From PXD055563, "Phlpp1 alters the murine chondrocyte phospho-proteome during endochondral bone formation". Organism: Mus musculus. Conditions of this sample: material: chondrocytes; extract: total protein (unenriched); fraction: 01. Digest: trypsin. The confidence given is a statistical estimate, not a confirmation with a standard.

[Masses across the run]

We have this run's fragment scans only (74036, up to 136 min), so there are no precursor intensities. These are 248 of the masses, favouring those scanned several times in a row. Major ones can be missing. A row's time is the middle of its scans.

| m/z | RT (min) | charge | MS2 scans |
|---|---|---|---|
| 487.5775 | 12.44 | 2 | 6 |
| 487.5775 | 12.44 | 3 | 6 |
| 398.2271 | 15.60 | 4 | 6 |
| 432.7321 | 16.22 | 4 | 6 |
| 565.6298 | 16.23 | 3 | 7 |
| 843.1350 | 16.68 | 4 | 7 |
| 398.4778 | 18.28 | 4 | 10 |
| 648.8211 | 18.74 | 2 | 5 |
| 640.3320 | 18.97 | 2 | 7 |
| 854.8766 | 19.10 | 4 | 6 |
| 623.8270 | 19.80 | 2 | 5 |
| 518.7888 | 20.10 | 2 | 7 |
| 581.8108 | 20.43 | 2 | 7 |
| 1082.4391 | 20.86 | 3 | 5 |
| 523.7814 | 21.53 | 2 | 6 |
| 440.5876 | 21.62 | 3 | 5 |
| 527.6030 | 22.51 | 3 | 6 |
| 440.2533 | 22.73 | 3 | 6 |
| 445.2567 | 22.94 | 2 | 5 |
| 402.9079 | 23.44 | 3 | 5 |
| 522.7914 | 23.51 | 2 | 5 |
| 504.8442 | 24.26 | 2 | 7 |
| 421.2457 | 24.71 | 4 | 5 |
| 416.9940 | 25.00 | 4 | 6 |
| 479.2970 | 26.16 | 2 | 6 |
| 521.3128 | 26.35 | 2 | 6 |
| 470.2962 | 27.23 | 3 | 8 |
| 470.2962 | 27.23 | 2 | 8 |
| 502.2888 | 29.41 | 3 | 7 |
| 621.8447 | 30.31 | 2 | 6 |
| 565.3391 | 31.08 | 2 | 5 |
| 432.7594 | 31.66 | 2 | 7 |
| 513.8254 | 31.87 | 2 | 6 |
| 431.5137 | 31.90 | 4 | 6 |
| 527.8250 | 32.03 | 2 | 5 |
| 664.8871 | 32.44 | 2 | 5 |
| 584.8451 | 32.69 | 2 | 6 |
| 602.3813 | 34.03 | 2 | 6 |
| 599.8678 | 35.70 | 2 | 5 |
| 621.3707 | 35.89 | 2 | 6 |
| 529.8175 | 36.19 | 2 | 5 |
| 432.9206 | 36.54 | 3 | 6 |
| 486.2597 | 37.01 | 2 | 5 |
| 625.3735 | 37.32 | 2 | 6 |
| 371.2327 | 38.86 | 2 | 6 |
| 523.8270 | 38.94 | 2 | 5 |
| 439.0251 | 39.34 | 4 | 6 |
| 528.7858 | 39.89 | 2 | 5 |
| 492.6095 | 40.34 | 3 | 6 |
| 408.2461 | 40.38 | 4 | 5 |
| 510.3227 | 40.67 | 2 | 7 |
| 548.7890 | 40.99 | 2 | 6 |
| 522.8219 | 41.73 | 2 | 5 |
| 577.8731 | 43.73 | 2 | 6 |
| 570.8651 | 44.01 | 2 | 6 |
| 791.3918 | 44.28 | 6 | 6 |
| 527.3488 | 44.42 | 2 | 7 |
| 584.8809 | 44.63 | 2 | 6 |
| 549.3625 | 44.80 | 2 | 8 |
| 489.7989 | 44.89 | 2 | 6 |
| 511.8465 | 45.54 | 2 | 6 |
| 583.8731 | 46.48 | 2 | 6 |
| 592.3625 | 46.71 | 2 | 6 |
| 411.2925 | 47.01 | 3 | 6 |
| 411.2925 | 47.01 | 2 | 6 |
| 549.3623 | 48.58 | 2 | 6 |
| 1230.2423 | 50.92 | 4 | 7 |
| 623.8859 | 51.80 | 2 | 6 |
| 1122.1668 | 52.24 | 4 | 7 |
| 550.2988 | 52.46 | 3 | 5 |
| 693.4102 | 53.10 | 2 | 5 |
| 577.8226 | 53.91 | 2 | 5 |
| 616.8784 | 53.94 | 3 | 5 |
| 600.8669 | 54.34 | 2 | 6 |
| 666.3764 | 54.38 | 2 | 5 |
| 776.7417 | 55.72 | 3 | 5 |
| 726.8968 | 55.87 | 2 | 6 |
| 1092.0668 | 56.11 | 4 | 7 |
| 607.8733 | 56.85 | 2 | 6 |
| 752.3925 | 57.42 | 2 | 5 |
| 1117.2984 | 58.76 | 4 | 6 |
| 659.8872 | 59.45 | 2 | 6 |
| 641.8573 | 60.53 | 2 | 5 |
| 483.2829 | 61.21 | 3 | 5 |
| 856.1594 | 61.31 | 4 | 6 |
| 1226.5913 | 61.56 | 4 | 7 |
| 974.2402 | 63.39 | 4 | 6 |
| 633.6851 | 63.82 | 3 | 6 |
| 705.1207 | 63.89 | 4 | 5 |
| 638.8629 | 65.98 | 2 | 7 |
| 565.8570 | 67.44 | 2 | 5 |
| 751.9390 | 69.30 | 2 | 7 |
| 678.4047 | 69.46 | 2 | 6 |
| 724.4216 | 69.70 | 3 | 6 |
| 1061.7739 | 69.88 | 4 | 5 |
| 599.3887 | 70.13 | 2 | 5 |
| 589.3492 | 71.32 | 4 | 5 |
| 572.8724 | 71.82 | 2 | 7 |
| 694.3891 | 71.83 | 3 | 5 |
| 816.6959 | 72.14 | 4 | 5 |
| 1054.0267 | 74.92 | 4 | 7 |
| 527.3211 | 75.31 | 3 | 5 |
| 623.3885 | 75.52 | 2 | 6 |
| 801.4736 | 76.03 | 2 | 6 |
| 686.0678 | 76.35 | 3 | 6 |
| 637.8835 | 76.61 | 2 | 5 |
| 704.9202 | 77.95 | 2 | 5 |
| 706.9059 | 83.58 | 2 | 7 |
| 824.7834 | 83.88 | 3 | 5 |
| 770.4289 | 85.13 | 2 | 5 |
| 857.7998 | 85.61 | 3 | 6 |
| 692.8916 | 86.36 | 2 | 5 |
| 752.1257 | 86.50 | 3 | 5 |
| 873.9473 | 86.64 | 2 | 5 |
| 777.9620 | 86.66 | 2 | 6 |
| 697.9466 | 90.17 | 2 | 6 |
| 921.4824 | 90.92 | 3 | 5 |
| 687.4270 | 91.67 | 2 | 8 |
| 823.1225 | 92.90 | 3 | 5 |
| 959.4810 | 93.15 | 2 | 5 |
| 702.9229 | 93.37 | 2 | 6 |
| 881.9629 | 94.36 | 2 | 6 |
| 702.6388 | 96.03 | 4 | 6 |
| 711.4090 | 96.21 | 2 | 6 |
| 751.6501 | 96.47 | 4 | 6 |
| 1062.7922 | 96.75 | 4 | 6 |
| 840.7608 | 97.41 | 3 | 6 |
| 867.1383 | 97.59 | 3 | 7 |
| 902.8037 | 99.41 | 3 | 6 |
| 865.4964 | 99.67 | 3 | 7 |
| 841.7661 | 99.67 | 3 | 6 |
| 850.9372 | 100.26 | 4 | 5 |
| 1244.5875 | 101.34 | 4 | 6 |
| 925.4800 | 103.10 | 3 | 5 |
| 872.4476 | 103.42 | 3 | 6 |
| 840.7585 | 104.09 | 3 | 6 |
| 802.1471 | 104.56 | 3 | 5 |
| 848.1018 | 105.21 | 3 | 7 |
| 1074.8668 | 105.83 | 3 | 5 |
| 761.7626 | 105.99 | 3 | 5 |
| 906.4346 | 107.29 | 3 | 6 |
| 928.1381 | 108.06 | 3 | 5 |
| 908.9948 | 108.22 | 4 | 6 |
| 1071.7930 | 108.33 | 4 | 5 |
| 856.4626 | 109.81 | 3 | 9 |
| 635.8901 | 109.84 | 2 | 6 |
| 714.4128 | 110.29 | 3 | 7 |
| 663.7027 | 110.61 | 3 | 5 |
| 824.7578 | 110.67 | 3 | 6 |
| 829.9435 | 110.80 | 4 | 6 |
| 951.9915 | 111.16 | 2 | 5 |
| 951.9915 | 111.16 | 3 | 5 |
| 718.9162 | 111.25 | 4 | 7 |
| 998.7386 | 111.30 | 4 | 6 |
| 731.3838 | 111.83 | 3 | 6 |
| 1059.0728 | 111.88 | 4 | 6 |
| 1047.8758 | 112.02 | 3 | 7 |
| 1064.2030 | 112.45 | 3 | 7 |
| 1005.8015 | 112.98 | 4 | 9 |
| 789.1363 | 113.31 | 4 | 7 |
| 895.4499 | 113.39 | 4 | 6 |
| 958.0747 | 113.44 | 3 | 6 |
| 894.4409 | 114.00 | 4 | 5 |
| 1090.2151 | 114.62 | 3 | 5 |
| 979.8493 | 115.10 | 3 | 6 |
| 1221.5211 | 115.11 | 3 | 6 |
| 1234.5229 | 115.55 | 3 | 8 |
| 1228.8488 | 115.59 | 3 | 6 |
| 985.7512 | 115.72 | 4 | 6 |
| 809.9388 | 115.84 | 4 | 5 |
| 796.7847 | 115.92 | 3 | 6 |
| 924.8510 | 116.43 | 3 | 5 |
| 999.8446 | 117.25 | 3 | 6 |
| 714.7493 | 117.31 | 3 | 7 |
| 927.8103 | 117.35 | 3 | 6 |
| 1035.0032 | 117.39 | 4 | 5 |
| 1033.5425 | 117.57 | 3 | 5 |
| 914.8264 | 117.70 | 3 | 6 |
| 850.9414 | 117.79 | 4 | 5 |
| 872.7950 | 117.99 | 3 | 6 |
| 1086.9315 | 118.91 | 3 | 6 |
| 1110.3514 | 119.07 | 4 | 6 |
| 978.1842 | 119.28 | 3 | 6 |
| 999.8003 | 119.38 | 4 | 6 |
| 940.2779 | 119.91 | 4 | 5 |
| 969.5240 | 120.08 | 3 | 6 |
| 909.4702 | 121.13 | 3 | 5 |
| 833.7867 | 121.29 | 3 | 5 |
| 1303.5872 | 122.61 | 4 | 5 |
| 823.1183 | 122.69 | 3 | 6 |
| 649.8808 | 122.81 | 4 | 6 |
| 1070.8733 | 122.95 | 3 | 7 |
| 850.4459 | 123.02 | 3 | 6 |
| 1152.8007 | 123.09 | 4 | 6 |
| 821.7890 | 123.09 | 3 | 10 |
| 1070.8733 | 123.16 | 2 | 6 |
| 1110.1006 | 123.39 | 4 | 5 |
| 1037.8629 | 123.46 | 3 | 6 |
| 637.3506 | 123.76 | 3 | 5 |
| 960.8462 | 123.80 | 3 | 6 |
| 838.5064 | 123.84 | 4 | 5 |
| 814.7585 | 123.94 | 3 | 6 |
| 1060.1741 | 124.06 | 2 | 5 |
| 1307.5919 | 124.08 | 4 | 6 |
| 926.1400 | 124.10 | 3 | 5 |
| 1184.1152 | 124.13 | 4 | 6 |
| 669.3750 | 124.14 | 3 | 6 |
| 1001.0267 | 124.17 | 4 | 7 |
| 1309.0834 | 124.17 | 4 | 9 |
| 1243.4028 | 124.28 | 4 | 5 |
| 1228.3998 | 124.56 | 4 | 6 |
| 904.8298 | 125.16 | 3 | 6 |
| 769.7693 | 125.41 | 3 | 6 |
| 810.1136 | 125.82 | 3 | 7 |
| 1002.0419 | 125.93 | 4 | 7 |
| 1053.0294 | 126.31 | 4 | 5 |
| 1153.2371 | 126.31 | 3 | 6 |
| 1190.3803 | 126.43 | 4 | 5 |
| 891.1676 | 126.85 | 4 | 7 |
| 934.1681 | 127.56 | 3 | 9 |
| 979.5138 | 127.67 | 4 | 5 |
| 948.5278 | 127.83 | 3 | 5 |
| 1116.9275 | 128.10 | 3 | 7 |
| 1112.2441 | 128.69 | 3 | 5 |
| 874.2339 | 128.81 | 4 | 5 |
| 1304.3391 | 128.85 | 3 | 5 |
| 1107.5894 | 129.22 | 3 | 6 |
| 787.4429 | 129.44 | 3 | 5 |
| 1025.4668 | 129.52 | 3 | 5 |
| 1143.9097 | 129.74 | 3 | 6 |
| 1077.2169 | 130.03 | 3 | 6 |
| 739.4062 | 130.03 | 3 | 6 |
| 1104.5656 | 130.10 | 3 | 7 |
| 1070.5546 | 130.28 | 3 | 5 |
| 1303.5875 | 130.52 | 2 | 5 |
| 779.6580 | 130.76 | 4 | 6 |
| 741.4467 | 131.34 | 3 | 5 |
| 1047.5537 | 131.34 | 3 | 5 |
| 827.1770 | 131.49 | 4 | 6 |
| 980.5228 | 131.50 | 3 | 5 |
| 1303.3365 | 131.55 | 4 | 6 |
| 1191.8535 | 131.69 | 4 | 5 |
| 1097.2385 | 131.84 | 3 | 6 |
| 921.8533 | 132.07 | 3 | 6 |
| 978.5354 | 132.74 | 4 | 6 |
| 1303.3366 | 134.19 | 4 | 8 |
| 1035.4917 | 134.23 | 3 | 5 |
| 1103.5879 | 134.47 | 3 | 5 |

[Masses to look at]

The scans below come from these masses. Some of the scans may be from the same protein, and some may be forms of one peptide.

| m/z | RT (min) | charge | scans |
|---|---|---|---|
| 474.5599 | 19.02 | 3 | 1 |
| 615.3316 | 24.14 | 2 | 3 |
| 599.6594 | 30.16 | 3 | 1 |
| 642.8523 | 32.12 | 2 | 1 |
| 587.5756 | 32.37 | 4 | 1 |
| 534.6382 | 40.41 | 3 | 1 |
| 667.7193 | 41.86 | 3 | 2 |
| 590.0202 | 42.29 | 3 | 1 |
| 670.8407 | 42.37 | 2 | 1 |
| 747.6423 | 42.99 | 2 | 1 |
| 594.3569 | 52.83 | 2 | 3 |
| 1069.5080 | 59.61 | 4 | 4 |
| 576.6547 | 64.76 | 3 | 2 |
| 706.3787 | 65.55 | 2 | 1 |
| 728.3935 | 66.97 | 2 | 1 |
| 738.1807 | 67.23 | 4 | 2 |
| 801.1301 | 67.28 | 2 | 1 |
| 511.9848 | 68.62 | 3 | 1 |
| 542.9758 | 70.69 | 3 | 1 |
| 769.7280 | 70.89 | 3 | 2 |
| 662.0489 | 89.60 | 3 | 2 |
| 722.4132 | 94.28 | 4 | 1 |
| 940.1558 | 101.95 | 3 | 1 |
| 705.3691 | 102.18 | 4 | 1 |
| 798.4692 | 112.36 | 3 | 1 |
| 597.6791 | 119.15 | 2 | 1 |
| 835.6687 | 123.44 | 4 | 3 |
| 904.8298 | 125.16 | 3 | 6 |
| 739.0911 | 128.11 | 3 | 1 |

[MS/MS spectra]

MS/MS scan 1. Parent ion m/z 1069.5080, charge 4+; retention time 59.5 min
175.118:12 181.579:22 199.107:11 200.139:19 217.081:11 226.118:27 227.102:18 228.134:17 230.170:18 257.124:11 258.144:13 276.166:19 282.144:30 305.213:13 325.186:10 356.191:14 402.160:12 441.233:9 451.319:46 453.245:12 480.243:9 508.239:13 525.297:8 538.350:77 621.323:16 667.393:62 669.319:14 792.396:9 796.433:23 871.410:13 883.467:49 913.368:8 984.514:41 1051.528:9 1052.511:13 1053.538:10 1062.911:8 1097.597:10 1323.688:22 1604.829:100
Fragment ions: 199.107 -> internal-PE-28, 200.139 -> a2, 217.081 -> internal-SE, 226.118 -> internal-QP, 227.102 -> internal-PE, 228.134 -> b2, 257.124 -> internal-QQ, 282.144 -> internal-SPP, 305.213 -> tag ion, 325.186 -> internal-PQV, 356.191 -> b3, 402.160 -> internal-NSEA, 441.233 -> internal-PELT, 451.319 -> y1, 453.245 -> internal-QPQV, 508.239 -> internal-PPSPE, 538.350 -> y2, 621.323 -> internal-PPSPEL, 667.393 -> y3, 669.319 -> internal-PQVQTD, 796.433 -> y4, 883.467 -> y5, 984.514 -> y6, 1097.597 -> y7, 1323.688 -> y9, 1604.829 -> y12
Match: NIQQDNSEAGTQPQVQTDGQQTSQSPPSPELTSEESK[TMTpro]
Confidence: good, 90%
Alternatives: none close
From: Heat shock protein 105 kDa (Hsph1, Q61699)

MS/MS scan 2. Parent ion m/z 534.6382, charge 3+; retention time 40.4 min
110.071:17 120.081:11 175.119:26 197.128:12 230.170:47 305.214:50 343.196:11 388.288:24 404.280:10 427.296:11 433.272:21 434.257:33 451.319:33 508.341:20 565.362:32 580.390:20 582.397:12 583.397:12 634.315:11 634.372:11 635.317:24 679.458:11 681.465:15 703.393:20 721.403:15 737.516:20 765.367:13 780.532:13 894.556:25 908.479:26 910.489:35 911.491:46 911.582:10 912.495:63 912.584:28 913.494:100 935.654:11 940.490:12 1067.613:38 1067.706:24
Fragment ions: 305.214 -> tag ion, 434.257 -> b1, 451.319 -> y1, 508.341 -> y2, 565.362 -> y3, 634.372 -> b3, 703.393 -> b4-18, 721.403 -> b4
Match: [TMTpro]-EVTSASSAGGK[TMTpro]
Confidence: firm, 99%
Alternatives: none close
From: DNA polymerase delta subunit 3 (Pold3, Q9EQ28)

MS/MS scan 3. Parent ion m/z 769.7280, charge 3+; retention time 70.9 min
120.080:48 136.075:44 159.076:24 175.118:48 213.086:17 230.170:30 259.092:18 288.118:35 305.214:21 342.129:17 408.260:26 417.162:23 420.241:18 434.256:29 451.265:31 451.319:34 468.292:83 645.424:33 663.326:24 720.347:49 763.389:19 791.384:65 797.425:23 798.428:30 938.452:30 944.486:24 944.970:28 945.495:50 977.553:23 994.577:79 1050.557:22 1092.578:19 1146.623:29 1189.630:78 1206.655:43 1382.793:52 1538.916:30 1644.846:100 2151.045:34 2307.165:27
Fragment ions: 120.080 -> imm. F, 136.075 -> imm. Y, 175.118 -> y1, 213.086 -> internal-PD, 305.214 -> tag ion, 342.129 -> internal-PDE, 420.241 -> b1, 451.265 -> y4-17, 468.292 -> y4, 663.326 -> b4, 720.347 -> b5, 763.389 -> a6, 791.384 -> b6, 938.452 -> b7, 977.553 -> y8-17, 994.577 -> y8, 1092.578 -> y9-17, 1189.630 -> y10-17, 1206.655 -> y10, 1644.846 -> y14, 2307.165 -> p
Match: [TMTpro]-DGADGAFYPDEIQRPPVR
Confidence: firm, 99%
Alternatives: none close
From: Tax1-binding protein 1 homolog (Tax1bp1, Q3UKC1)

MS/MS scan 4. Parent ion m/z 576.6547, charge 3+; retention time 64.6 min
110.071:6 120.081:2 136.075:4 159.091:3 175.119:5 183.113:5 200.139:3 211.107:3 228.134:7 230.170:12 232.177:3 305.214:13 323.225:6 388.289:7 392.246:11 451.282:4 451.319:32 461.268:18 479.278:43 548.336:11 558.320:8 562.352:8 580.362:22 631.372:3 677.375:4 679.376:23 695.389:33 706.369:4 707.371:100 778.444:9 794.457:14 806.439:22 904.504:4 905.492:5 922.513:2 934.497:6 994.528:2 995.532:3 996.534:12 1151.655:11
Fragment ions: 200.139 -> internal-VQ-28, 228.134 -> internal-VQ, 305.214 -> tag ion, 392.246 -> b1, 451.282 -> a2, 451.319 -> y1, 461.268 -> b2-18, 479.278 -> b2, 548.336 -> a3, 558.320 -> b3-18, 562.352 -> y2-18, 580.362 -> y2, 677.375 -> y3-18, 679.376 -> a4, 695.389 -> y3, 707.371 -> b4, 778.444 -> a5, 794.457 -> y4, 806.439 -> b5, 904.504 -> y5-18, 905.492 -> y5-17, 922.513 -> y5, 934.497 -> b6
Match: [TMTpro]-SSPMVQVDEK[TMTpro]
Confidence: firm, 99%
Alternatives: none close
From: La-related protein 4 (Larp4, Q8BWW4)

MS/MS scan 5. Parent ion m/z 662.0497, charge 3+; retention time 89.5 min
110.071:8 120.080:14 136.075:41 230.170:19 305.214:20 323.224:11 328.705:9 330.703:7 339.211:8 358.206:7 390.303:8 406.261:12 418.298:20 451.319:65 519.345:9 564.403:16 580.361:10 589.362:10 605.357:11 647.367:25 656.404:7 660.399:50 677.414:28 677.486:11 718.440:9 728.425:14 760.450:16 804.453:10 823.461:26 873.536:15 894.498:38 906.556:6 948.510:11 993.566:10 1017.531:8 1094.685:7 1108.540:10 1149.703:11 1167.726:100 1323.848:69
Fragment ions: 136.075 -> imm. Y, 305.214 -> tag ion, 339.211 -> y3^2+, 390.303 -> a1, 418.298 -> b1, 451.319 -> y1, 580.361 -> y2, 589.362 -> b3, 660.399 -> b4, 677.414 -> y3, 823.461 -> b5, 894.498 -> b6, 993.566 -> b7
Match: [TMTpro]-IGNAYAVLSNPEK[TMTpro]
Confidence: firm, 99%
Alternatives: none close
From: DnaJ homolog subfamily B member 14 (Dnajb14, Q149L6)

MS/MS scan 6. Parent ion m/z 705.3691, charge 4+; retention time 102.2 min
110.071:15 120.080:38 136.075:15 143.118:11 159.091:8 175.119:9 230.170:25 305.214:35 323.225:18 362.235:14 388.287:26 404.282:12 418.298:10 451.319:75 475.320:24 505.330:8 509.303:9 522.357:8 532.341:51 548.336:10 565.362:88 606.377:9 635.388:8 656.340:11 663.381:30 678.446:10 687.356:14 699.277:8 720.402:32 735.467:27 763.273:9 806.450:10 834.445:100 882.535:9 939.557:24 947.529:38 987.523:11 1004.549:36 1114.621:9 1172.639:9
Fragment ions: 120.080 -> imm. F, 305.214 -> tag ion, 362.235 -> b1, 451.319 -> y1, 475.320 -> b2, 532.341 -> b3, 548.336 -> y2-17, 565.362 -> y2, 635.388 -> a4, 663.381 -> b4, 678.446 -> y3, 720.402 -> b5, 735.467 -> y4, 806.450 -> a6, 834.445 -> b6, 882.535 -> y5, 939.557 -> y6, 947.529 -> b7, 987.523 -> b8-17, 1004.549 -> b8, 1172.639 -> b10
Match: [TMTpro]-GIGMGNLGPAGM[Oxidation]GM[Oxidation]EGIGFGINK[TMTpro]
Confidence: firm, 99%
Alternatives: none close
From: Heterogeneous nuclear ribonucleoprotein M (Hnrnpm, Q9D0E1)

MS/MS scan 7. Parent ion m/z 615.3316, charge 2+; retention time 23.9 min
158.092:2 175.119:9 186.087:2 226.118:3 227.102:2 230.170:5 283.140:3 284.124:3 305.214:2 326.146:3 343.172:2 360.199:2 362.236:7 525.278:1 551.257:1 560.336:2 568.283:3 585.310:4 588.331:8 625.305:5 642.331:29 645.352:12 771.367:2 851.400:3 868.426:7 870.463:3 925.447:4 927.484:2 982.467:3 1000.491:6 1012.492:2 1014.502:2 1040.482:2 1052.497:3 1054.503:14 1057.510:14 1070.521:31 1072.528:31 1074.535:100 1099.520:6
Fragment ions: 158.092 -> y1-17, 175.119 -> y1, 283.140 -> internal-GPQ, 284.124 -> internal-PEG, 305.214 -> tag ion, 343.172 -> y3-17, 360.199 -> y3, 362.236 -> b1, 560.336 -> a3, 568.283 -> y5-17, 585.310 -> y5, 588.331 -> b3, 625.305 -> y6-17, 642.331 -> y6, 645.352 -> b4, 771.367 -> y7, 851.400 -> y8-17, 868.426 -> y8, 870.463 -> b6, 927.484 -> b7
Match: [TMTpro]-GPEGPQGQR
Confidence: firm, 99%
Alternatives: none close
From: Collagen alpha-2(V) chain (Col5a2, Q3U962)

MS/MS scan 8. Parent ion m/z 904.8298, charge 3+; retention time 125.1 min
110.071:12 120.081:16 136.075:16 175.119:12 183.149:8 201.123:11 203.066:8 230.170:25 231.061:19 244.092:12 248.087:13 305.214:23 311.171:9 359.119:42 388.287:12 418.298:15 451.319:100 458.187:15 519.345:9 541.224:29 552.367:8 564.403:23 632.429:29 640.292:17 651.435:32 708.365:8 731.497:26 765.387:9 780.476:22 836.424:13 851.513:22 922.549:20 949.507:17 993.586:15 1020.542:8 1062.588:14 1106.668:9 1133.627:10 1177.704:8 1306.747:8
Fragment ions: 110.071 -> imm. H, 136.075 -> imm. Y, 305.214 -> tag ion, 451.319 -> y1, 564.403 -> y2, 651.435 -> y3
Match: [TMTpro]-VGALEAAATGRYGQAM[Oxidation]HGSLK[TMTpro]
Confidence: tentative, 60%
Alternatives: none close
From: IQ domain-containing protein N (Iqcn, A0A1D5RMD1), if the peptide is right

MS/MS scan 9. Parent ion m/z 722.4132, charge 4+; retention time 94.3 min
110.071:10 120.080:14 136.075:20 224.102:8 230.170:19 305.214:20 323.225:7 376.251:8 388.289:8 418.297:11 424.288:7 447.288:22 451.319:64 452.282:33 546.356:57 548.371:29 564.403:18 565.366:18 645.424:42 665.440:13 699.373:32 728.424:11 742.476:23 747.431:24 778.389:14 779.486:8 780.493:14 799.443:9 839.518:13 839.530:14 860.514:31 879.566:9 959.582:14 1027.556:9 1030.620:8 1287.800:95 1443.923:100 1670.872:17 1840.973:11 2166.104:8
Fragment ions: 136.075 -> imm. Y, 305.214 -> tag ion, 418.297 -> b1, 451.319 -> y1, 548.371 -> y2, 645.424 -> y3, 742.476 -> y4, 747.431 -> b4, 839.530 -> y5, 860.514 -> b5, 959.582 -> b6, 1030.620 -> b7
Match: [TMTpro]-INSQLVAQQVAQQYATPPPPK[TMTpro]
Confidence: firm, 99%
Alternatives: none close
From: RING1 and YY1-binding protein (Rybp, Q8CCI5)

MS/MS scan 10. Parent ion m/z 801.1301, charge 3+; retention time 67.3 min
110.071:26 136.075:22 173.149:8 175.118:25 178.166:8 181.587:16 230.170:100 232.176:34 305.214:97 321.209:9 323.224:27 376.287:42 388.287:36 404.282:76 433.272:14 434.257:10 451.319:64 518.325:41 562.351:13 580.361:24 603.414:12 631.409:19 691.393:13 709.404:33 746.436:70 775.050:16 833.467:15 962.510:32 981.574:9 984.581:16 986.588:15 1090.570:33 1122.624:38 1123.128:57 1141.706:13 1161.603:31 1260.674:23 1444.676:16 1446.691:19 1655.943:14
Fragment ions: 305.214 -> tag ion, 376.287 -> a1, 404.282 -> b1, 451.319 -> y1, 518.325 -> b2, 562.351 -> y2-18, 580.361 -> y2, 603.414 -> a3, 631.409 -> b3, 691.393 -> y3-18, 709.404 -> y3, 746.436 -> b4, 833.467 -> b5, 962.510 -> b6, 1090.570 -> b7, 1141.706 -> y4, 1161.603 -> b8, 1260.674 -> b9, 1655.943 -> y9
Match: [TMTpro]-VNLDSEQAVK[TMTpro]EEK[TMTpro]
Confidence: firm, 99%
Alternatives: none close
From: DNA polymerase delta subunit 3 (Pold3, Q9EQ28)

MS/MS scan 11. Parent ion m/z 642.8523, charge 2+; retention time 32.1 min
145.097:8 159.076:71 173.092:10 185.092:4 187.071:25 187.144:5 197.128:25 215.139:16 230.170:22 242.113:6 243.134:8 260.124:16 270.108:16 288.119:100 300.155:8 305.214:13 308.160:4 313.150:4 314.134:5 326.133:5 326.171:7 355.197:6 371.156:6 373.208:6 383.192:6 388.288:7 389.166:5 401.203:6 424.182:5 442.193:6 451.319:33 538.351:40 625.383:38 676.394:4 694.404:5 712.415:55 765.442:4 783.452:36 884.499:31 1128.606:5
Fragment ions: 145.097 -> internal-TA-28, 159.076 -> b2, 173.092 -> internal-TA, 187.071 -> internal-GE, 187.144 -> internal-IT-28, 197.128 -> internal-IT-18, 215.139 -> internal-IT, 243.134 -> internal-EI, 260.124 -> a3, 270.108 -> b3-18, 288.119 -> b3, 300.155 -> internal-GEI, 305.214 -> tag ion, 373.208 -> a4, 383.192 -> b4-18, 401.203 -> b4, 451.319 -> y1, 538.351 -> y2, 625.383 -> y3, 694.404 -> y4-18, 712.415 -> y4, 765.442 -> y5-18, 783.452 -> y5, 884.499 -> y6
Match: TGEITASSSK[TMTpro]
Confidence: firm, 99%
Alternatives: none close
From: Nuclear protein localization protein 4 homolog (Nploc4, P60670)

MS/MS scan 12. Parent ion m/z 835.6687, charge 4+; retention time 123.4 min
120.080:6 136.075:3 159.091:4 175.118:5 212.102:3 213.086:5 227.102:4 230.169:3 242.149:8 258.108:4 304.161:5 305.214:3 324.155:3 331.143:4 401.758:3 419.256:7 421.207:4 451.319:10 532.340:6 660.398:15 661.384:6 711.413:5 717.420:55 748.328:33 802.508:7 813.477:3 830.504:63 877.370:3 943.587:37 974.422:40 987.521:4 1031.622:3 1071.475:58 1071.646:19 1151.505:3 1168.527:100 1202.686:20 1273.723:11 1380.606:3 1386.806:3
Fragment ions: 175.118 -> y1, 213.086 -> internal-PD, 227.102 -> internal-EP, 242.149 -> internal-LQ, 258.108 -> internal-QE, 304.161 -> y2, 305.214 -> tag ion, 324.155 -> internal-PPE, 331.143 -> internal-QMA, 419.256 -> b1, 421.207 -> internal-PPPE, 532.340 -> b2, 660.398 -> b3, 717.420 -> b4, 748.328 -> y6, 802.508 -> a5, 813.477 -> b5-17, 830.504 -> b5, 877.370 -> y7, 943.587 -> b6, 974.422 -> y8, 1071.475 -> y9, 1071.646 -> b7, 1151.505 -> y10-17, 1168.527 -> y10, 1202.686 -> b8, 1273.723 -> b9, 1380.606 -> y12, 1386.806 -> b10
Match: [TMTpro]-NLQGLLQMAITAGSQEPDPPPEPMSEER
Confidence: firm, 99%
Alternatives: none close
From: Hsp70-binding protein 1 (Hspbp1, Q99P31)

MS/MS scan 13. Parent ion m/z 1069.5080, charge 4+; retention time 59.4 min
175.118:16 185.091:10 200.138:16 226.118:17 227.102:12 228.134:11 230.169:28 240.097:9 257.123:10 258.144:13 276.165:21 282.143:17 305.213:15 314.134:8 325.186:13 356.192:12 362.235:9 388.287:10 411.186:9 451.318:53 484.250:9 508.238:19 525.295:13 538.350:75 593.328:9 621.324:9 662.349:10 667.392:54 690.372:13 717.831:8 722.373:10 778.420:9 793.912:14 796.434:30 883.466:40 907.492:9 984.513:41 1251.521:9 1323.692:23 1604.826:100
Same precursor as scan 1 and at about the same time. The peaks in common include that scan's y1, y2, y3, y4, y5, y6, y9 and y12.
Fragment ions: 185.091 -> internal-SP, 200.138 -> a2, 226.118 -> internal-QP, 227.102 -> internal-PE, 228.134 -> b2, 257.123 -> internal-QQ, 282.143 -> internal-SPP, 305.213 -> tag ion, 314.134 -> internal-SPE, 325.186 -> internal-PQV, 356.192 -> b3, 411.186 -> internal-PSPE, 451.318 -> y1, 484.250 -> b4, 508.238 -> internal-PPSPE, 538.350 -> y2, 621.324 -> internal-PPSPEL, 662.349 -> y9^2+, 667.392 -> y3, 778.420 -> y4-18, 793.912 -> y12-18^2+, 796.434 -> y4, 883.466 -> y5, 984.513 -> y6, 1323.692 -> y9, 1604.826 -> y12
Match: NIQQDNSEAGTQPQVQTDGQQTSQSPPSPELTSEESK[TMTpro]
Confidence: good, 90%
Alternatives: none close
From: Heat shock protein 105 kDa (Hsph1, Q61699)

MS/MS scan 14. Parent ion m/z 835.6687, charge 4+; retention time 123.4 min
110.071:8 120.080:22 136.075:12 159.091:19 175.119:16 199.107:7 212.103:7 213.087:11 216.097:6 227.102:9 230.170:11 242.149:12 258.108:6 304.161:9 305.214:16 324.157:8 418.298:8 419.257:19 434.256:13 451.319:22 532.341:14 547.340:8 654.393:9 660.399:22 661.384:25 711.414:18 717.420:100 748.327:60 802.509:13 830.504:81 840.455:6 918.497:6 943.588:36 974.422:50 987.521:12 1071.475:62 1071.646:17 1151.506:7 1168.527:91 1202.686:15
Same precursor as scan 12 and at about the same time. Shared peaks include that scan's b7, b8, y1, y2, y6, y8, y9 and y10.
Fragment ions: 175.119 -> y1, 199.107 -> internal-EP-28, 213.087 -> internal-PD, 216.097 -> internal-SQ, 227.102 -> internal-EP, 242.149 -> internal-LQ, 258.108 -> internal-QE, 304.161 -> y2, 305.214 -> tag ion, 324.157 -> internal-PPE, 419.257 -> b1, 532.341 -> b2, 660.399 -> b3, 717.420 -> b4, 748.327 -> y6, 802.509 -> a5, 830.504 -> b5, 943.588 -> b6, 974.422 -> y8, 1071.475 -> y9, 1071.646 -> b7, 1151.506 -> y10-17, 1168.527 -> y10, 1202.686 -> b8
Match: [TMTpro]-NLQGLLQMAITAGSQEPDPPPEPMSEER
Confidence: firm, 99%
Alternatives: none close
From: Hsp70-binding protein 1 (Hspbp1, Q99P31)

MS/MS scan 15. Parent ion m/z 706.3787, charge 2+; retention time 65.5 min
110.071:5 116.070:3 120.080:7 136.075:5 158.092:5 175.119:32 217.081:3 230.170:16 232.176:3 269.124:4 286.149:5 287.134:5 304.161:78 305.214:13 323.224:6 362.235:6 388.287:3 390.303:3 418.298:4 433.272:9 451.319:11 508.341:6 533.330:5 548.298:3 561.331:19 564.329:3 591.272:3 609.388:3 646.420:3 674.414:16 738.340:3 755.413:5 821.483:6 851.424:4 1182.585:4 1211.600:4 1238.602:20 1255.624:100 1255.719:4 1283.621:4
Fragment ions: 120.080 -> imm. F, 158.092 -> y1-17, 175.119 -> y1, 217.081 -> internal-TD, 286.149 -> y2-18, 287.134 -> y2-17, 304.161 -> y2, 305.214 -> tag ion, 362.235 -> b1, 433.272 -> b2, 533.330 -> a3, 561.331 -> b3, 591.272 -> y5, 646.420 -> a4, 674.414 -> b4, 738.340 -> y6, 821.483 -> b5, 851.424 -> y7
Match: [TMTpro]-GAQLFATDER
Confidence: firm, 99%
Alternatives: none close
From: tRNA N6-adenosine threonylcarbamoyltransferase (Osgep, Q8BWU5)

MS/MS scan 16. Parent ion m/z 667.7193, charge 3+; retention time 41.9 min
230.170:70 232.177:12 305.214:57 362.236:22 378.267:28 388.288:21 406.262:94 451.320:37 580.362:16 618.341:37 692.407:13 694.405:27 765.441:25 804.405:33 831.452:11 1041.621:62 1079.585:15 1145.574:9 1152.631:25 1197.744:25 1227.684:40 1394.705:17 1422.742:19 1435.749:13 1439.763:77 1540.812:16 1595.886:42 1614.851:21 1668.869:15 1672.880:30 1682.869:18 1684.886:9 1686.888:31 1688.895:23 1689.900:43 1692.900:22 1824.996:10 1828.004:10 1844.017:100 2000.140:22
Fragment ions: 305.214 -> tag ion, 378.267 -> a1, 406.262 -> b1, 451.320 -> y1, 580.362 -> y2, 618.341 -> b3, 692.407 -> y7^2+, 694.405 -> y3, 765.441 -> y4, 804.405 -> b5, 831.452 -> internal-PDADK[TMTpro], 1197.744 -> y5, 1595.886 -> y9
Match: [TMTpro]-TPDADK[TMTpro]ANEK[TMTpro]
Confidence: firm, 99%
Alternatives: none close
From: Heat shock protein 105 kDa (Hsph1, Q61699)

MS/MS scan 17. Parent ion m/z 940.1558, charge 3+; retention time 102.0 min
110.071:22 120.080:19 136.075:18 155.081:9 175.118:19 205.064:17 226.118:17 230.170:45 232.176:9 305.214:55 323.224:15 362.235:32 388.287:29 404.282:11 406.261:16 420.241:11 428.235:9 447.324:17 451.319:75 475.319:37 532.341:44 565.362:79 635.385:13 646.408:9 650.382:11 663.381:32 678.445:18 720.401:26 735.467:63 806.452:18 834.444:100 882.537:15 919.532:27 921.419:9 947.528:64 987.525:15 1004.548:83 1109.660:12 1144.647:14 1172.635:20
The same neutral mass as scan 6, at another charge and at about the same time. Recurring here: scan 6's b7, b8, b10, y1, y2, y3, y4 and y5.
Fragment ions: 120.080 -> imm. F, 155.081 -> internal-GP, 205.064 -> internal-GM[Oxidation], 226.118 -> internal-GPA, 305.214 -> tag ion, 362.235 -> b1, 447.324 -> a2, 451.319 -> y1, 475.319 -> b2, 532.341 -> b3, 565.362 -> y2, 635.385 -> a4, 663.381 -> b4, 678.445 -> y3, 720.401 -> b5, 735.467 -> y4, 806.452 -> a6, 834.444 -> b6, 882.537 -> y5, 919.532 -> a7, 947.528 -> b7, 987.525 -> b8-17, 1004.548 -> b8, 1109.660 -> y8, 1144.647 -> a10, 1172.635 -> b10
Match: [TMTpro]-GIGMGNLGPAGM[Oxidation]GM[Oxidation]EGIGFGINK[TMTpro]
Confidence: firm, 99%
Alternatives: none close
From: Heterogeneous nuclear ribonucleoprotein M (Hnrnpm, Q9D0E1)

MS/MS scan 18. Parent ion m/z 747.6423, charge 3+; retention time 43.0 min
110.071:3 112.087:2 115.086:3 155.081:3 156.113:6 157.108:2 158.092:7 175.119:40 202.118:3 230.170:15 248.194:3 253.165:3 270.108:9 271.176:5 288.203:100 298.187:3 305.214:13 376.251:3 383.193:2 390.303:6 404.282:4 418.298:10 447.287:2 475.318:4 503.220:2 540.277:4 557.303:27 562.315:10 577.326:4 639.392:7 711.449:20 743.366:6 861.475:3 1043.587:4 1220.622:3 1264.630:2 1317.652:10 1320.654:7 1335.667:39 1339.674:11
Fragment ions: none made
Match: unknown

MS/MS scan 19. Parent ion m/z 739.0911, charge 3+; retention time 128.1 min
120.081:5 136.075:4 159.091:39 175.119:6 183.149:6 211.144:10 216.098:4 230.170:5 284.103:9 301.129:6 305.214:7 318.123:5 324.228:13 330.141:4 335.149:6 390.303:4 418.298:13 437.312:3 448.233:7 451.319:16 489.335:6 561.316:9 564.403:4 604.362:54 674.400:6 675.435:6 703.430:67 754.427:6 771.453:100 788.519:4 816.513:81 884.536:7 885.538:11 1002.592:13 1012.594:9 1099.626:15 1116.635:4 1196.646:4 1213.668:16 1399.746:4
Fragment ions: 159.091 -> imm. W, 175.119 -> y1, 183.149 -> internal-IP-28, 211.144 -> internal-IP, 216.098 -> internal-SQ, 301.129 -> internal-WN, 305.214 -> tag ion, 318.123 -> y2-17, 324.228 -> internal-IPL, 330.141 -> internal-NSQ, 335.149 -> y2, 390.303 -> a1, 418.298 -> b1, 437.312 -> internal-IPLL, 448.233 -> y3, 489.335 -> b2, 561.316 -> y4, 604.362 -> b3, 674.400 -> y5, 675.435 -> a4, 703.430 -> b4, 754.427 -> y6-17, 771.453 -> y6, 788.519 -> a5, 816.513 -> b5, 884.536 -> y7, 1002.592 -> b6, 1012.594 -> y8, 1099.626 -> y9, 1116.635 -> b7, 1196.646 -> y10-17, 1213.668 -> y10, 1399.746 -> y11
Match: [TMTpro]-LADVLWNSQIPLLIC[Carbamidomethyl]R
Confidence: firm, 99%
Alternatives: none close
From: NEDD8-activating enzyme E1 regulatory subunit (Nae1, Q8VBW6)

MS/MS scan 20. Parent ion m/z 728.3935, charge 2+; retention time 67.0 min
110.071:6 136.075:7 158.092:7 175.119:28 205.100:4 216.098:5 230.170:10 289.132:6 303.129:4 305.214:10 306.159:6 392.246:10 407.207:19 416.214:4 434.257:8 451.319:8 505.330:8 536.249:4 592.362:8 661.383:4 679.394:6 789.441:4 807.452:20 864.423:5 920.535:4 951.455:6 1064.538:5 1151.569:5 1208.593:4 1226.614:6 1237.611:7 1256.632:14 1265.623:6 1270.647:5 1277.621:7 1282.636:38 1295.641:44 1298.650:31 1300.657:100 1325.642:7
Fragment ions: 158.092 -> y1-17, 175.119 -> y1, 289.132 -> y2-17, 303.129 -> internal-SSQ, 305.214 -> tag ion, 306.159 -> y2, 392.246 -> b1, 407.207 -> y3, 416.214 -> internal-LSSQ, 505.330 -> b2, 536.249 -> y4, 592.362 -> b3, 661.383 -> b4-18, 679.394 -> b4, 789.441 -> b5-18, 807.452 -> b5, 864.423 -> y7, 920.535 -> b6, 951.455 -> y8, 1064.538 -> y9
Match: [TMTpro]-SLSSQIETMR
Confidence: firm, 99%
Alternatives: none close
From: Collagen alpha-2(V) chain (Col5a2, Q3U962)

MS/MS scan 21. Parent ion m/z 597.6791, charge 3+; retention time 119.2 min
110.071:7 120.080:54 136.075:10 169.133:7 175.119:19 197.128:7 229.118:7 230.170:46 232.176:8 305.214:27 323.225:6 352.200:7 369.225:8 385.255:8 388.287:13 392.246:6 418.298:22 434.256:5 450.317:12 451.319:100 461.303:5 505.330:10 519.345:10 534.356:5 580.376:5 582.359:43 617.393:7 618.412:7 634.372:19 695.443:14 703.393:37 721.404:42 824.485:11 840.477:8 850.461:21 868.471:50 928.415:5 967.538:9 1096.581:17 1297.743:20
Fragment ions: 120.080 -> imm. F, 229.118 -> internal-VE, 305.214 -> tag ion, 392.246 -> b1, 451.319 -> y1, 505.330 -> b2, 582.359 -> y2, 634.372 -> b3, 695.443 -> y3, 703.393 -> b4-18, 721.404 -> b4, 824.485 -> y4, 840.477 -> a5, 850.461 -> b5-18, 868.471 -> b5, 967.538 -> b6, 1096.581 -> b7
Match: [TMTpro]-SLESFVELMK[TMTpro]
Confidence: firm, 99%
Alternatives: none close

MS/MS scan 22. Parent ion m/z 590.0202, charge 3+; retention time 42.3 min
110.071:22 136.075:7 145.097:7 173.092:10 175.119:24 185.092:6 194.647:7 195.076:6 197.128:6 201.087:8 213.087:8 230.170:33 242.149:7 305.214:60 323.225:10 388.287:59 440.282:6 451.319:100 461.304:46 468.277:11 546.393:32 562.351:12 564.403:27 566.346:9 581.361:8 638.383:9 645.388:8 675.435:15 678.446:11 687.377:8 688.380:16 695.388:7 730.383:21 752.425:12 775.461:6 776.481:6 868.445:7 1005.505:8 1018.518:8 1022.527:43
Fragment ions: 305.214 -> tag ion, 451.319 -> y1, 546.393 -> b2, 564.403 -> y2, 675.435 -> b3, 678.446 -> y3, 775.461 -> y4-17, 776.481 -> b4
Match: LK[TMTpro]ETAENNLK[TMTpro]
Confidence: firm, 99%
Alternatives: none close
From: Heat shock protein 105 kDa (Hsph1, Q61699)

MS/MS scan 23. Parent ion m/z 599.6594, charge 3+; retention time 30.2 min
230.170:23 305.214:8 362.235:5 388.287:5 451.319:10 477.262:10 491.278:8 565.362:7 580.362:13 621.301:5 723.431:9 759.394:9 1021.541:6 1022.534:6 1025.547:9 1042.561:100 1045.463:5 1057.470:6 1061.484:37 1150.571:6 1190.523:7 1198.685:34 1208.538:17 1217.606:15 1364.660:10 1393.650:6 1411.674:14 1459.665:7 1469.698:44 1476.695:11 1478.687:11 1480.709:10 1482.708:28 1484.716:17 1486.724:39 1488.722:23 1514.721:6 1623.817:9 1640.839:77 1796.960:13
Fragment ions: 305.214 -> tag ion, 362.235 -> b1, 451.319 -> y1, 491.278 -> b2, 580.362 -> y2, 759.394 -> b4-17, 1021.541 -> y6, 1217.606 -> b8, 1796.960 -> p
Match: [TMTpro]-GEERPTQN[Deamidated]EK[TMTpro]
Confidence: fair, 75%
Alternatives: none close
From: Heterogeneous nuclear ribonucleoprotein M (Hnrnpm, Q9D0E1), if the peptide is right

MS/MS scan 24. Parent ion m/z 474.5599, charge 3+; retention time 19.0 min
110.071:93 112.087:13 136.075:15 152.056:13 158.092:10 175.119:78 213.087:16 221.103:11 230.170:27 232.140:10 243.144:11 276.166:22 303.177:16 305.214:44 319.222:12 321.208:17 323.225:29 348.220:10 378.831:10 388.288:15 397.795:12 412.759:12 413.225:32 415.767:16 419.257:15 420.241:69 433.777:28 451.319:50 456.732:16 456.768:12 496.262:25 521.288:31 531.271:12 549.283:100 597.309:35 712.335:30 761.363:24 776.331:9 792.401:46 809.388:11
Fragment ions: 110.071 -> imm. H, 112.087 -> imm. R-17, 158.092 -> y1-17, 175.119 -> y1, 213.087 -> internal-PD, 276.166 -> y2, 305.214 -> tag ion, 413.225 -> y3, 420.241 -> b1, 496.262 -> y4-64, 521.288 -> a2, 531.271 -> b2-18, 549.283 -> b2, 597.309 -> y5-64, 712.335 -> y6-64, 761.363 -> b4, 776.331 -> y6, 809.388 -> y7-64
Match: [TMTpro]-DEPDTM[Oxidation]HTR
Confidence: firm, 99%
Alternatives: none close
From: Desmocollin-2 (Dsc2, P55292) (or a close relative)

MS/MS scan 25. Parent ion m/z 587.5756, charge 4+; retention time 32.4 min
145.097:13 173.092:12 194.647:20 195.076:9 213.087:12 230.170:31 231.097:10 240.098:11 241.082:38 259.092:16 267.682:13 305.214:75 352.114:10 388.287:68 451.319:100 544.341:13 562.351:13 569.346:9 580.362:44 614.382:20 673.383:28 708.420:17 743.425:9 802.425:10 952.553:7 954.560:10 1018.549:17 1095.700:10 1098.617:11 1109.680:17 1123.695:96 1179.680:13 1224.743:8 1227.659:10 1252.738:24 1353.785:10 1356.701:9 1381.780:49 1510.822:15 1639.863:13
Fragment ions: 231.097 -> internal-EE-28, 241.082 -> internal-EE-18, 259.092 -> internal-EE, 305.214 -> tag ion, 451.319 -> y1, 544.341 -> b2-18, 562.351 -> b2, 580.362 -> y2, 673.383 -> b3-18, 708.420 -> y3, 1095.700 -> a4, 1123.695 -> b4, 1224.743 -> a5, 1252.738 -> b5, 1353.785 -> a6, 1381.780 -> b6, 1510.822 -> b7, 1639.863 -> b8
Match: K[TMTpro]EEK[TMTpro]EEEEQEK[TMTpro]
Confidence: good, 95%
Alternatives: none close
From: Caldesmon 1 (Cald1, E9QA15)

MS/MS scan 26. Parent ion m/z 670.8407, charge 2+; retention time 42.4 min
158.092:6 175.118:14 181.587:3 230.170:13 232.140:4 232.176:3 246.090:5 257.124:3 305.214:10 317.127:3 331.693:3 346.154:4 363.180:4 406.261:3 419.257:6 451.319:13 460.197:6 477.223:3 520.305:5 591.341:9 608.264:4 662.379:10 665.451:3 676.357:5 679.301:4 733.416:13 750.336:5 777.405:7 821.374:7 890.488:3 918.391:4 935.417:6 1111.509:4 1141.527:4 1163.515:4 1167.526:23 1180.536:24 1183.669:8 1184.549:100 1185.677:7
Fragment ions: 158.092 -> y1-17, 175.118 -> y1, 232.140 -> y2, 257.124 -> internal-NAA, 305.214 -> tag ion, 317.127 -> internal-AMN, 346.154 -> y3-17, 363.180 -> y3, 406.261 -> b1, 460.197 -> y4-17, 477.223 -> y4, 520.305 -> b2, 591.341 -> b3, 608.264 -> y5, 662.379 -> b4, 679.301 -> y6, 733.416 -> b5, 750.336 -> y7, 821.374 -> y8, 918.391 -> y9-17, 935.417 -> y9
Match: [TMTpro]-TNAAAMNMGR
Confidence: firm, 99%
Alternatives: none close
From: La-related protein 4 (Larp4, Q8BWW4)

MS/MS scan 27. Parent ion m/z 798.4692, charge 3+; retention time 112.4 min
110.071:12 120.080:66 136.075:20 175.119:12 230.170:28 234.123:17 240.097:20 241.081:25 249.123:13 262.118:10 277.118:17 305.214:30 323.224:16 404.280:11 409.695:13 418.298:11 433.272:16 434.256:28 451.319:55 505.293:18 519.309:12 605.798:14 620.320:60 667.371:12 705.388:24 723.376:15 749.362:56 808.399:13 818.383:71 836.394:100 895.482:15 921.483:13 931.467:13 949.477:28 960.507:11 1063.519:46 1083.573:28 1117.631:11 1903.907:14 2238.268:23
Fragment ions: 136.075 -> imm. Y, 305.214 -> tag ion, 433.272 -> b1, 451.319 -> y1, 667.371 -> b3, 895.482 -> b5
Match: [TMTpro]-QAYIDK[TMTpro]LEELMK[TMTpro]
Confidence: good, 90%
Alternatives: none close
From: Heat shock protein 105 kDa (Hsph1, Q61699)

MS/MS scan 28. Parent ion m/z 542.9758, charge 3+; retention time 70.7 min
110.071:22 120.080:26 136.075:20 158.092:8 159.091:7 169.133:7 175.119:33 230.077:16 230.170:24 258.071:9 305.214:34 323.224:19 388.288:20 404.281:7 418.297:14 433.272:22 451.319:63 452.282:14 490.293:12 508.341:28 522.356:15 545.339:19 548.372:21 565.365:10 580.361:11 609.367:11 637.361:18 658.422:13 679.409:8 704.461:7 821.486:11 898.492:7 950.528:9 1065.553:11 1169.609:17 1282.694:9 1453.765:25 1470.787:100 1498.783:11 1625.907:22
Fragment ions: 136.075 -> imm. Y, 158.092 -> y1-17, 175.119 -> y1, 305.214 -> tag ion, 545.339 -> y5, 658.422 -> y6, 821.486 -> y7, 950.528 -> y8, 1065.553 -> y9, 1169.609 -> b7, 1282.694 -> b8
Match: [TMTpro]-TRDEYLSLVAR
Confidence: firm, 99%
Alternatives: none close
From: Mediator of RNA polymerase II transcription subunit 15 (Med15, Q924H2)

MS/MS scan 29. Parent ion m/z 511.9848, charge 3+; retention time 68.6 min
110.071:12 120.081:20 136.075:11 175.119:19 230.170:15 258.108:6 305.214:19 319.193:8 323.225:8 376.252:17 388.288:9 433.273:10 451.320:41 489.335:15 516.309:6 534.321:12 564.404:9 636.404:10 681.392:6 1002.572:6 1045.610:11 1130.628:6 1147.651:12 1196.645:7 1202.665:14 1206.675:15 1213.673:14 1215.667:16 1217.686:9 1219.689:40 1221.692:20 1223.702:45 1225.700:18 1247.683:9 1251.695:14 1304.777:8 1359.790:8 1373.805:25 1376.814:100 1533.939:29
Fragment ions: 120.081 -> imm. F, 136.075 -> imm. Y, 175.119 -> y1, 305.214 -> tag ion, 376.252 -> b1, 489.335 -> b2, 636.404 -> b3, 1045.610 -> y6, 1533.939 -> p
Match: [TMTpro]-AIFAGYK[TMTpro]R
Confidence: firm, 98%
Alternatives: none close
From: Large ribosomal subunit protein eL33 (Rpl35a, O55142)

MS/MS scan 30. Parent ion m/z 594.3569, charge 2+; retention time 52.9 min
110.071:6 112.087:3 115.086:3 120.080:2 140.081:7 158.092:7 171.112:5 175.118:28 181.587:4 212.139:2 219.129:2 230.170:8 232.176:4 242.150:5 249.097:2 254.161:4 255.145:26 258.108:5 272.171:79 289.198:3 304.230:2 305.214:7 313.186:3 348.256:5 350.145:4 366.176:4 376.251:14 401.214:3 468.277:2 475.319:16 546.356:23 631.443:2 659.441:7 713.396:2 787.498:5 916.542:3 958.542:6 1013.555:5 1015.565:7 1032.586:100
Fragment ions: 112.087 -> imm. R-17, 158.092 -> y1-17, 171.112 -> internal-VA, 175.118 -> y1, 242.150 -> internal-LQ, 254.161 -> y2-18, 255.145 -> y2-17, 258.108 -> internal-QE, 272.171 -> y2, 305.214 -> tag ion, 313.186 -> internal-ALQ, 348.256 -> a1, 376.251 -> b1, 401.214 -> y3, 475.319 -> b2, 546.356 -> b3, 631.443 -> a4, 659.441 -> b4, 713.396 -> y6, 787.498 -> b5, 916.542 -> b6
Match: [TMTpro]-AVALQEPR
Confidence: firm, 99%
Alternatives: none close
From: La-related protein 4 (Larp4, Q8BWW4)

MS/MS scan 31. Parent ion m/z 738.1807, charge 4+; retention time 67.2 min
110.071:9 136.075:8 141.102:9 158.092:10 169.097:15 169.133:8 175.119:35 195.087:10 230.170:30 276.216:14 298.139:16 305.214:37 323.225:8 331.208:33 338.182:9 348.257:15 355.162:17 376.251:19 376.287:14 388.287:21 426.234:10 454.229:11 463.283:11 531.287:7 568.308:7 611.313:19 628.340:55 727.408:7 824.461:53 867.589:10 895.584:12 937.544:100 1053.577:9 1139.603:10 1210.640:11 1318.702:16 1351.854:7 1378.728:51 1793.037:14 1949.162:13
Fragment ions: 141.102 -> internal-PA-28, 158.092 -> y1-17, 169.097 -> internal-PA, 175.119 -> y1, 298.139 -> internal-PAE, 305.214 -> tag ion, 331.208 -> y3, 348.257 -> a1, 355.162 -> internal-PAEG, 376.251 -> b1, 454.229 -> internal-PAEGV, 463.283 -> b2, 531.287 -> y5, 611.313 -> y6-17, 628.340 -> y6, 727.408 -> y7, 824.461 -> y8, 867.589 -> a3, 895.584 -> b3, 937.544 -> y9, 1139.603 -> y11, 1210.640 -> y12, 1378.728 -> y14, 1949.162 -> b11-64
Match: [TMTpro]-ASK[TMTpro]PM[Oxidation]K[TMTpro]PAASDLPVPAEGVR
Confidence: firm, 99%
Alternatives: none close
From: Caldesmon 1 (Cald1, E9QA15)

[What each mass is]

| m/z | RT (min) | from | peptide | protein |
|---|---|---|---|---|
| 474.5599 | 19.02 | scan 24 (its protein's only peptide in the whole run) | [TMTpro]-DEPDTM[Oxidation]HTR | Dsc2 (or a close relative) (rests on one peptide) |
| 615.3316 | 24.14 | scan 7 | [TMTpro]-GPEGPQGQR | Col5a2 |
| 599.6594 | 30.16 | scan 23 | [TMTpro]-GEERPTQN[Deamidated]EK[TMTpro] (uncertain) | Hnrnpm, if the peptide is right |
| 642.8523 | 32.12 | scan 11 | TGEITASSSK[TMTpro] | Nploc4 |
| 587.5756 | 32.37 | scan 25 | K[TMTpro]EEK[TMTpro]EEEEQEK[TMTpro] | Cald1 |
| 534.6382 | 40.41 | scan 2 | [TMTpro]-EVTSASSAGGK[TMTpro] | Pold3 |
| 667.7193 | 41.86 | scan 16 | [TMTpro]-TPDADK[TMTpro]ANEK[TMTpro] | Hsph1 |
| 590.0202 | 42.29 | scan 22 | LK[TMTpro]ETAENNLK[TMTpro] | Hsph1 |
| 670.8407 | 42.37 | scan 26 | [TMTpro]-TNAAAMNMGR | Larp4 |
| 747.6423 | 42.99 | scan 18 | unknown | - |
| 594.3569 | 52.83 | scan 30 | [TMTpro]-AVALQEPR | Larp4 |
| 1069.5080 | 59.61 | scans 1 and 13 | NIQQDNSEAGTQPQVQTDGQQTSQSPPSPELTSEESK[TMTpro] | Hsph1 |
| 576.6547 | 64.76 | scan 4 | [TMTpro]-SSPMVQVDEK[TMTpro] | Larp4 |
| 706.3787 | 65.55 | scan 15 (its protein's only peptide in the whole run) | [TMTpro]-GAQLFATDER | Osgep (rests on one peptide) |
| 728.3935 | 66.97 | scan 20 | [TMTpro]-SLSSQIETMR | Col5a2 |
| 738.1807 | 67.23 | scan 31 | [TMTpro]-ASK[TMTpro]PM[Oxidation]K[TMTpro]PAASDLPVPAEGVR | Cald1 |
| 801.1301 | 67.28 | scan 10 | [TMTpro]-VNLDSEQAVK[TMTpro]EEK[TMTpro] | Pold3 |
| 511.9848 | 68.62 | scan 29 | [TMTpro]-AIFAGYK[TMTpro]R | Rpl35a |
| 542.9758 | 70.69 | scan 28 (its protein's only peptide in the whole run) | [TMTpro]-TRDEYLSLVAR | Med15 (rests on one peptide) |
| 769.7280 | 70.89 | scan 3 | [TMTpro]-DGADGAFYPDEIQRPPVR | Tax1bp1 |
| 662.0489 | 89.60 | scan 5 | [TMTpro]-IGNAYAVLSNPEK[TMTpro] | Dnajb14 |
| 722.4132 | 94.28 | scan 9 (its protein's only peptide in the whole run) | [TMTpro]-INSQLVAQQVAQQYATPPPPK[TMTpro] | Rybp (rests on one peptide) |
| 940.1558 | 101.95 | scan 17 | [TMTpro]-GIGMGNLGPAGM[Oxidation]GM[Oxidation]EGIGFGINK[TMTpro] | Hnrnpm |
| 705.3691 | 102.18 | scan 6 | [TMTpro]-GIGMGNLGPAGM[Oxidation]GM[Oxidation]EGIGFGINK[TMTpro] | Hnrnpm |
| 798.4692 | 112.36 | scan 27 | [TMTpro]-QAYIDK[TMTpro]LEELMK[TMTpro] | Hsph1 |
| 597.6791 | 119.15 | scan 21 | [TMTpro]-SLESFVELMK[TMTpro] | - |
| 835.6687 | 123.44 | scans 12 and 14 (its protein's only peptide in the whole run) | [TMTpro]-NLQGLLQMAITAGSQEPDPPPEPMSEER | Hspbp1 (rests on one peptide) |
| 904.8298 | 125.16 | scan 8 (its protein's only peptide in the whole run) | [TMTpro]-VGALEAAATGRYGQAM[Oxidation]HGSLK[TMTpro] (uncertain) | Iqcn, if the peptide is right (rests on one peptide) |
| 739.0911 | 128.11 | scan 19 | [TMTpro]-LADVLWNSQIPLLIC[Carbamidomethyl]R | Nae1 |

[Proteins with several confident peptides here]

- Scans 1, 13, 16, 22 and 27: 4 peptides of Heat shock protein 105 kDa (Hsph1, Q61699). These scans cover residues 125-134, 531-577 and 687-698 of its 858 residues.
- Scans 2 and 10: 2 peptides of DNA polymerase delta subunit 3 (Pold3, Q9EQ28). These scans cover residues 215-225 and 247-259 of its 462 residues.
- Scans 4, 26 and 30: 3 peptides of La-related protein 4 (Larp4, Q8BWW4). These scans cover residues 175-184, 354-363 and 603-610 of its 719 residues.
- Scans 7 and 20: 2 peptides of Collagen alpha-2(V) chain (Col5a2, Q3U962). These scans cover residues 394-402 and 1272-1281 of its 1497 residues.
- Scans 25 and 31: 2 peptides of Caldesmon 1 (Cald1, E9QA15). These scans cover residues 185-195 and 666-685 of its 768 residues.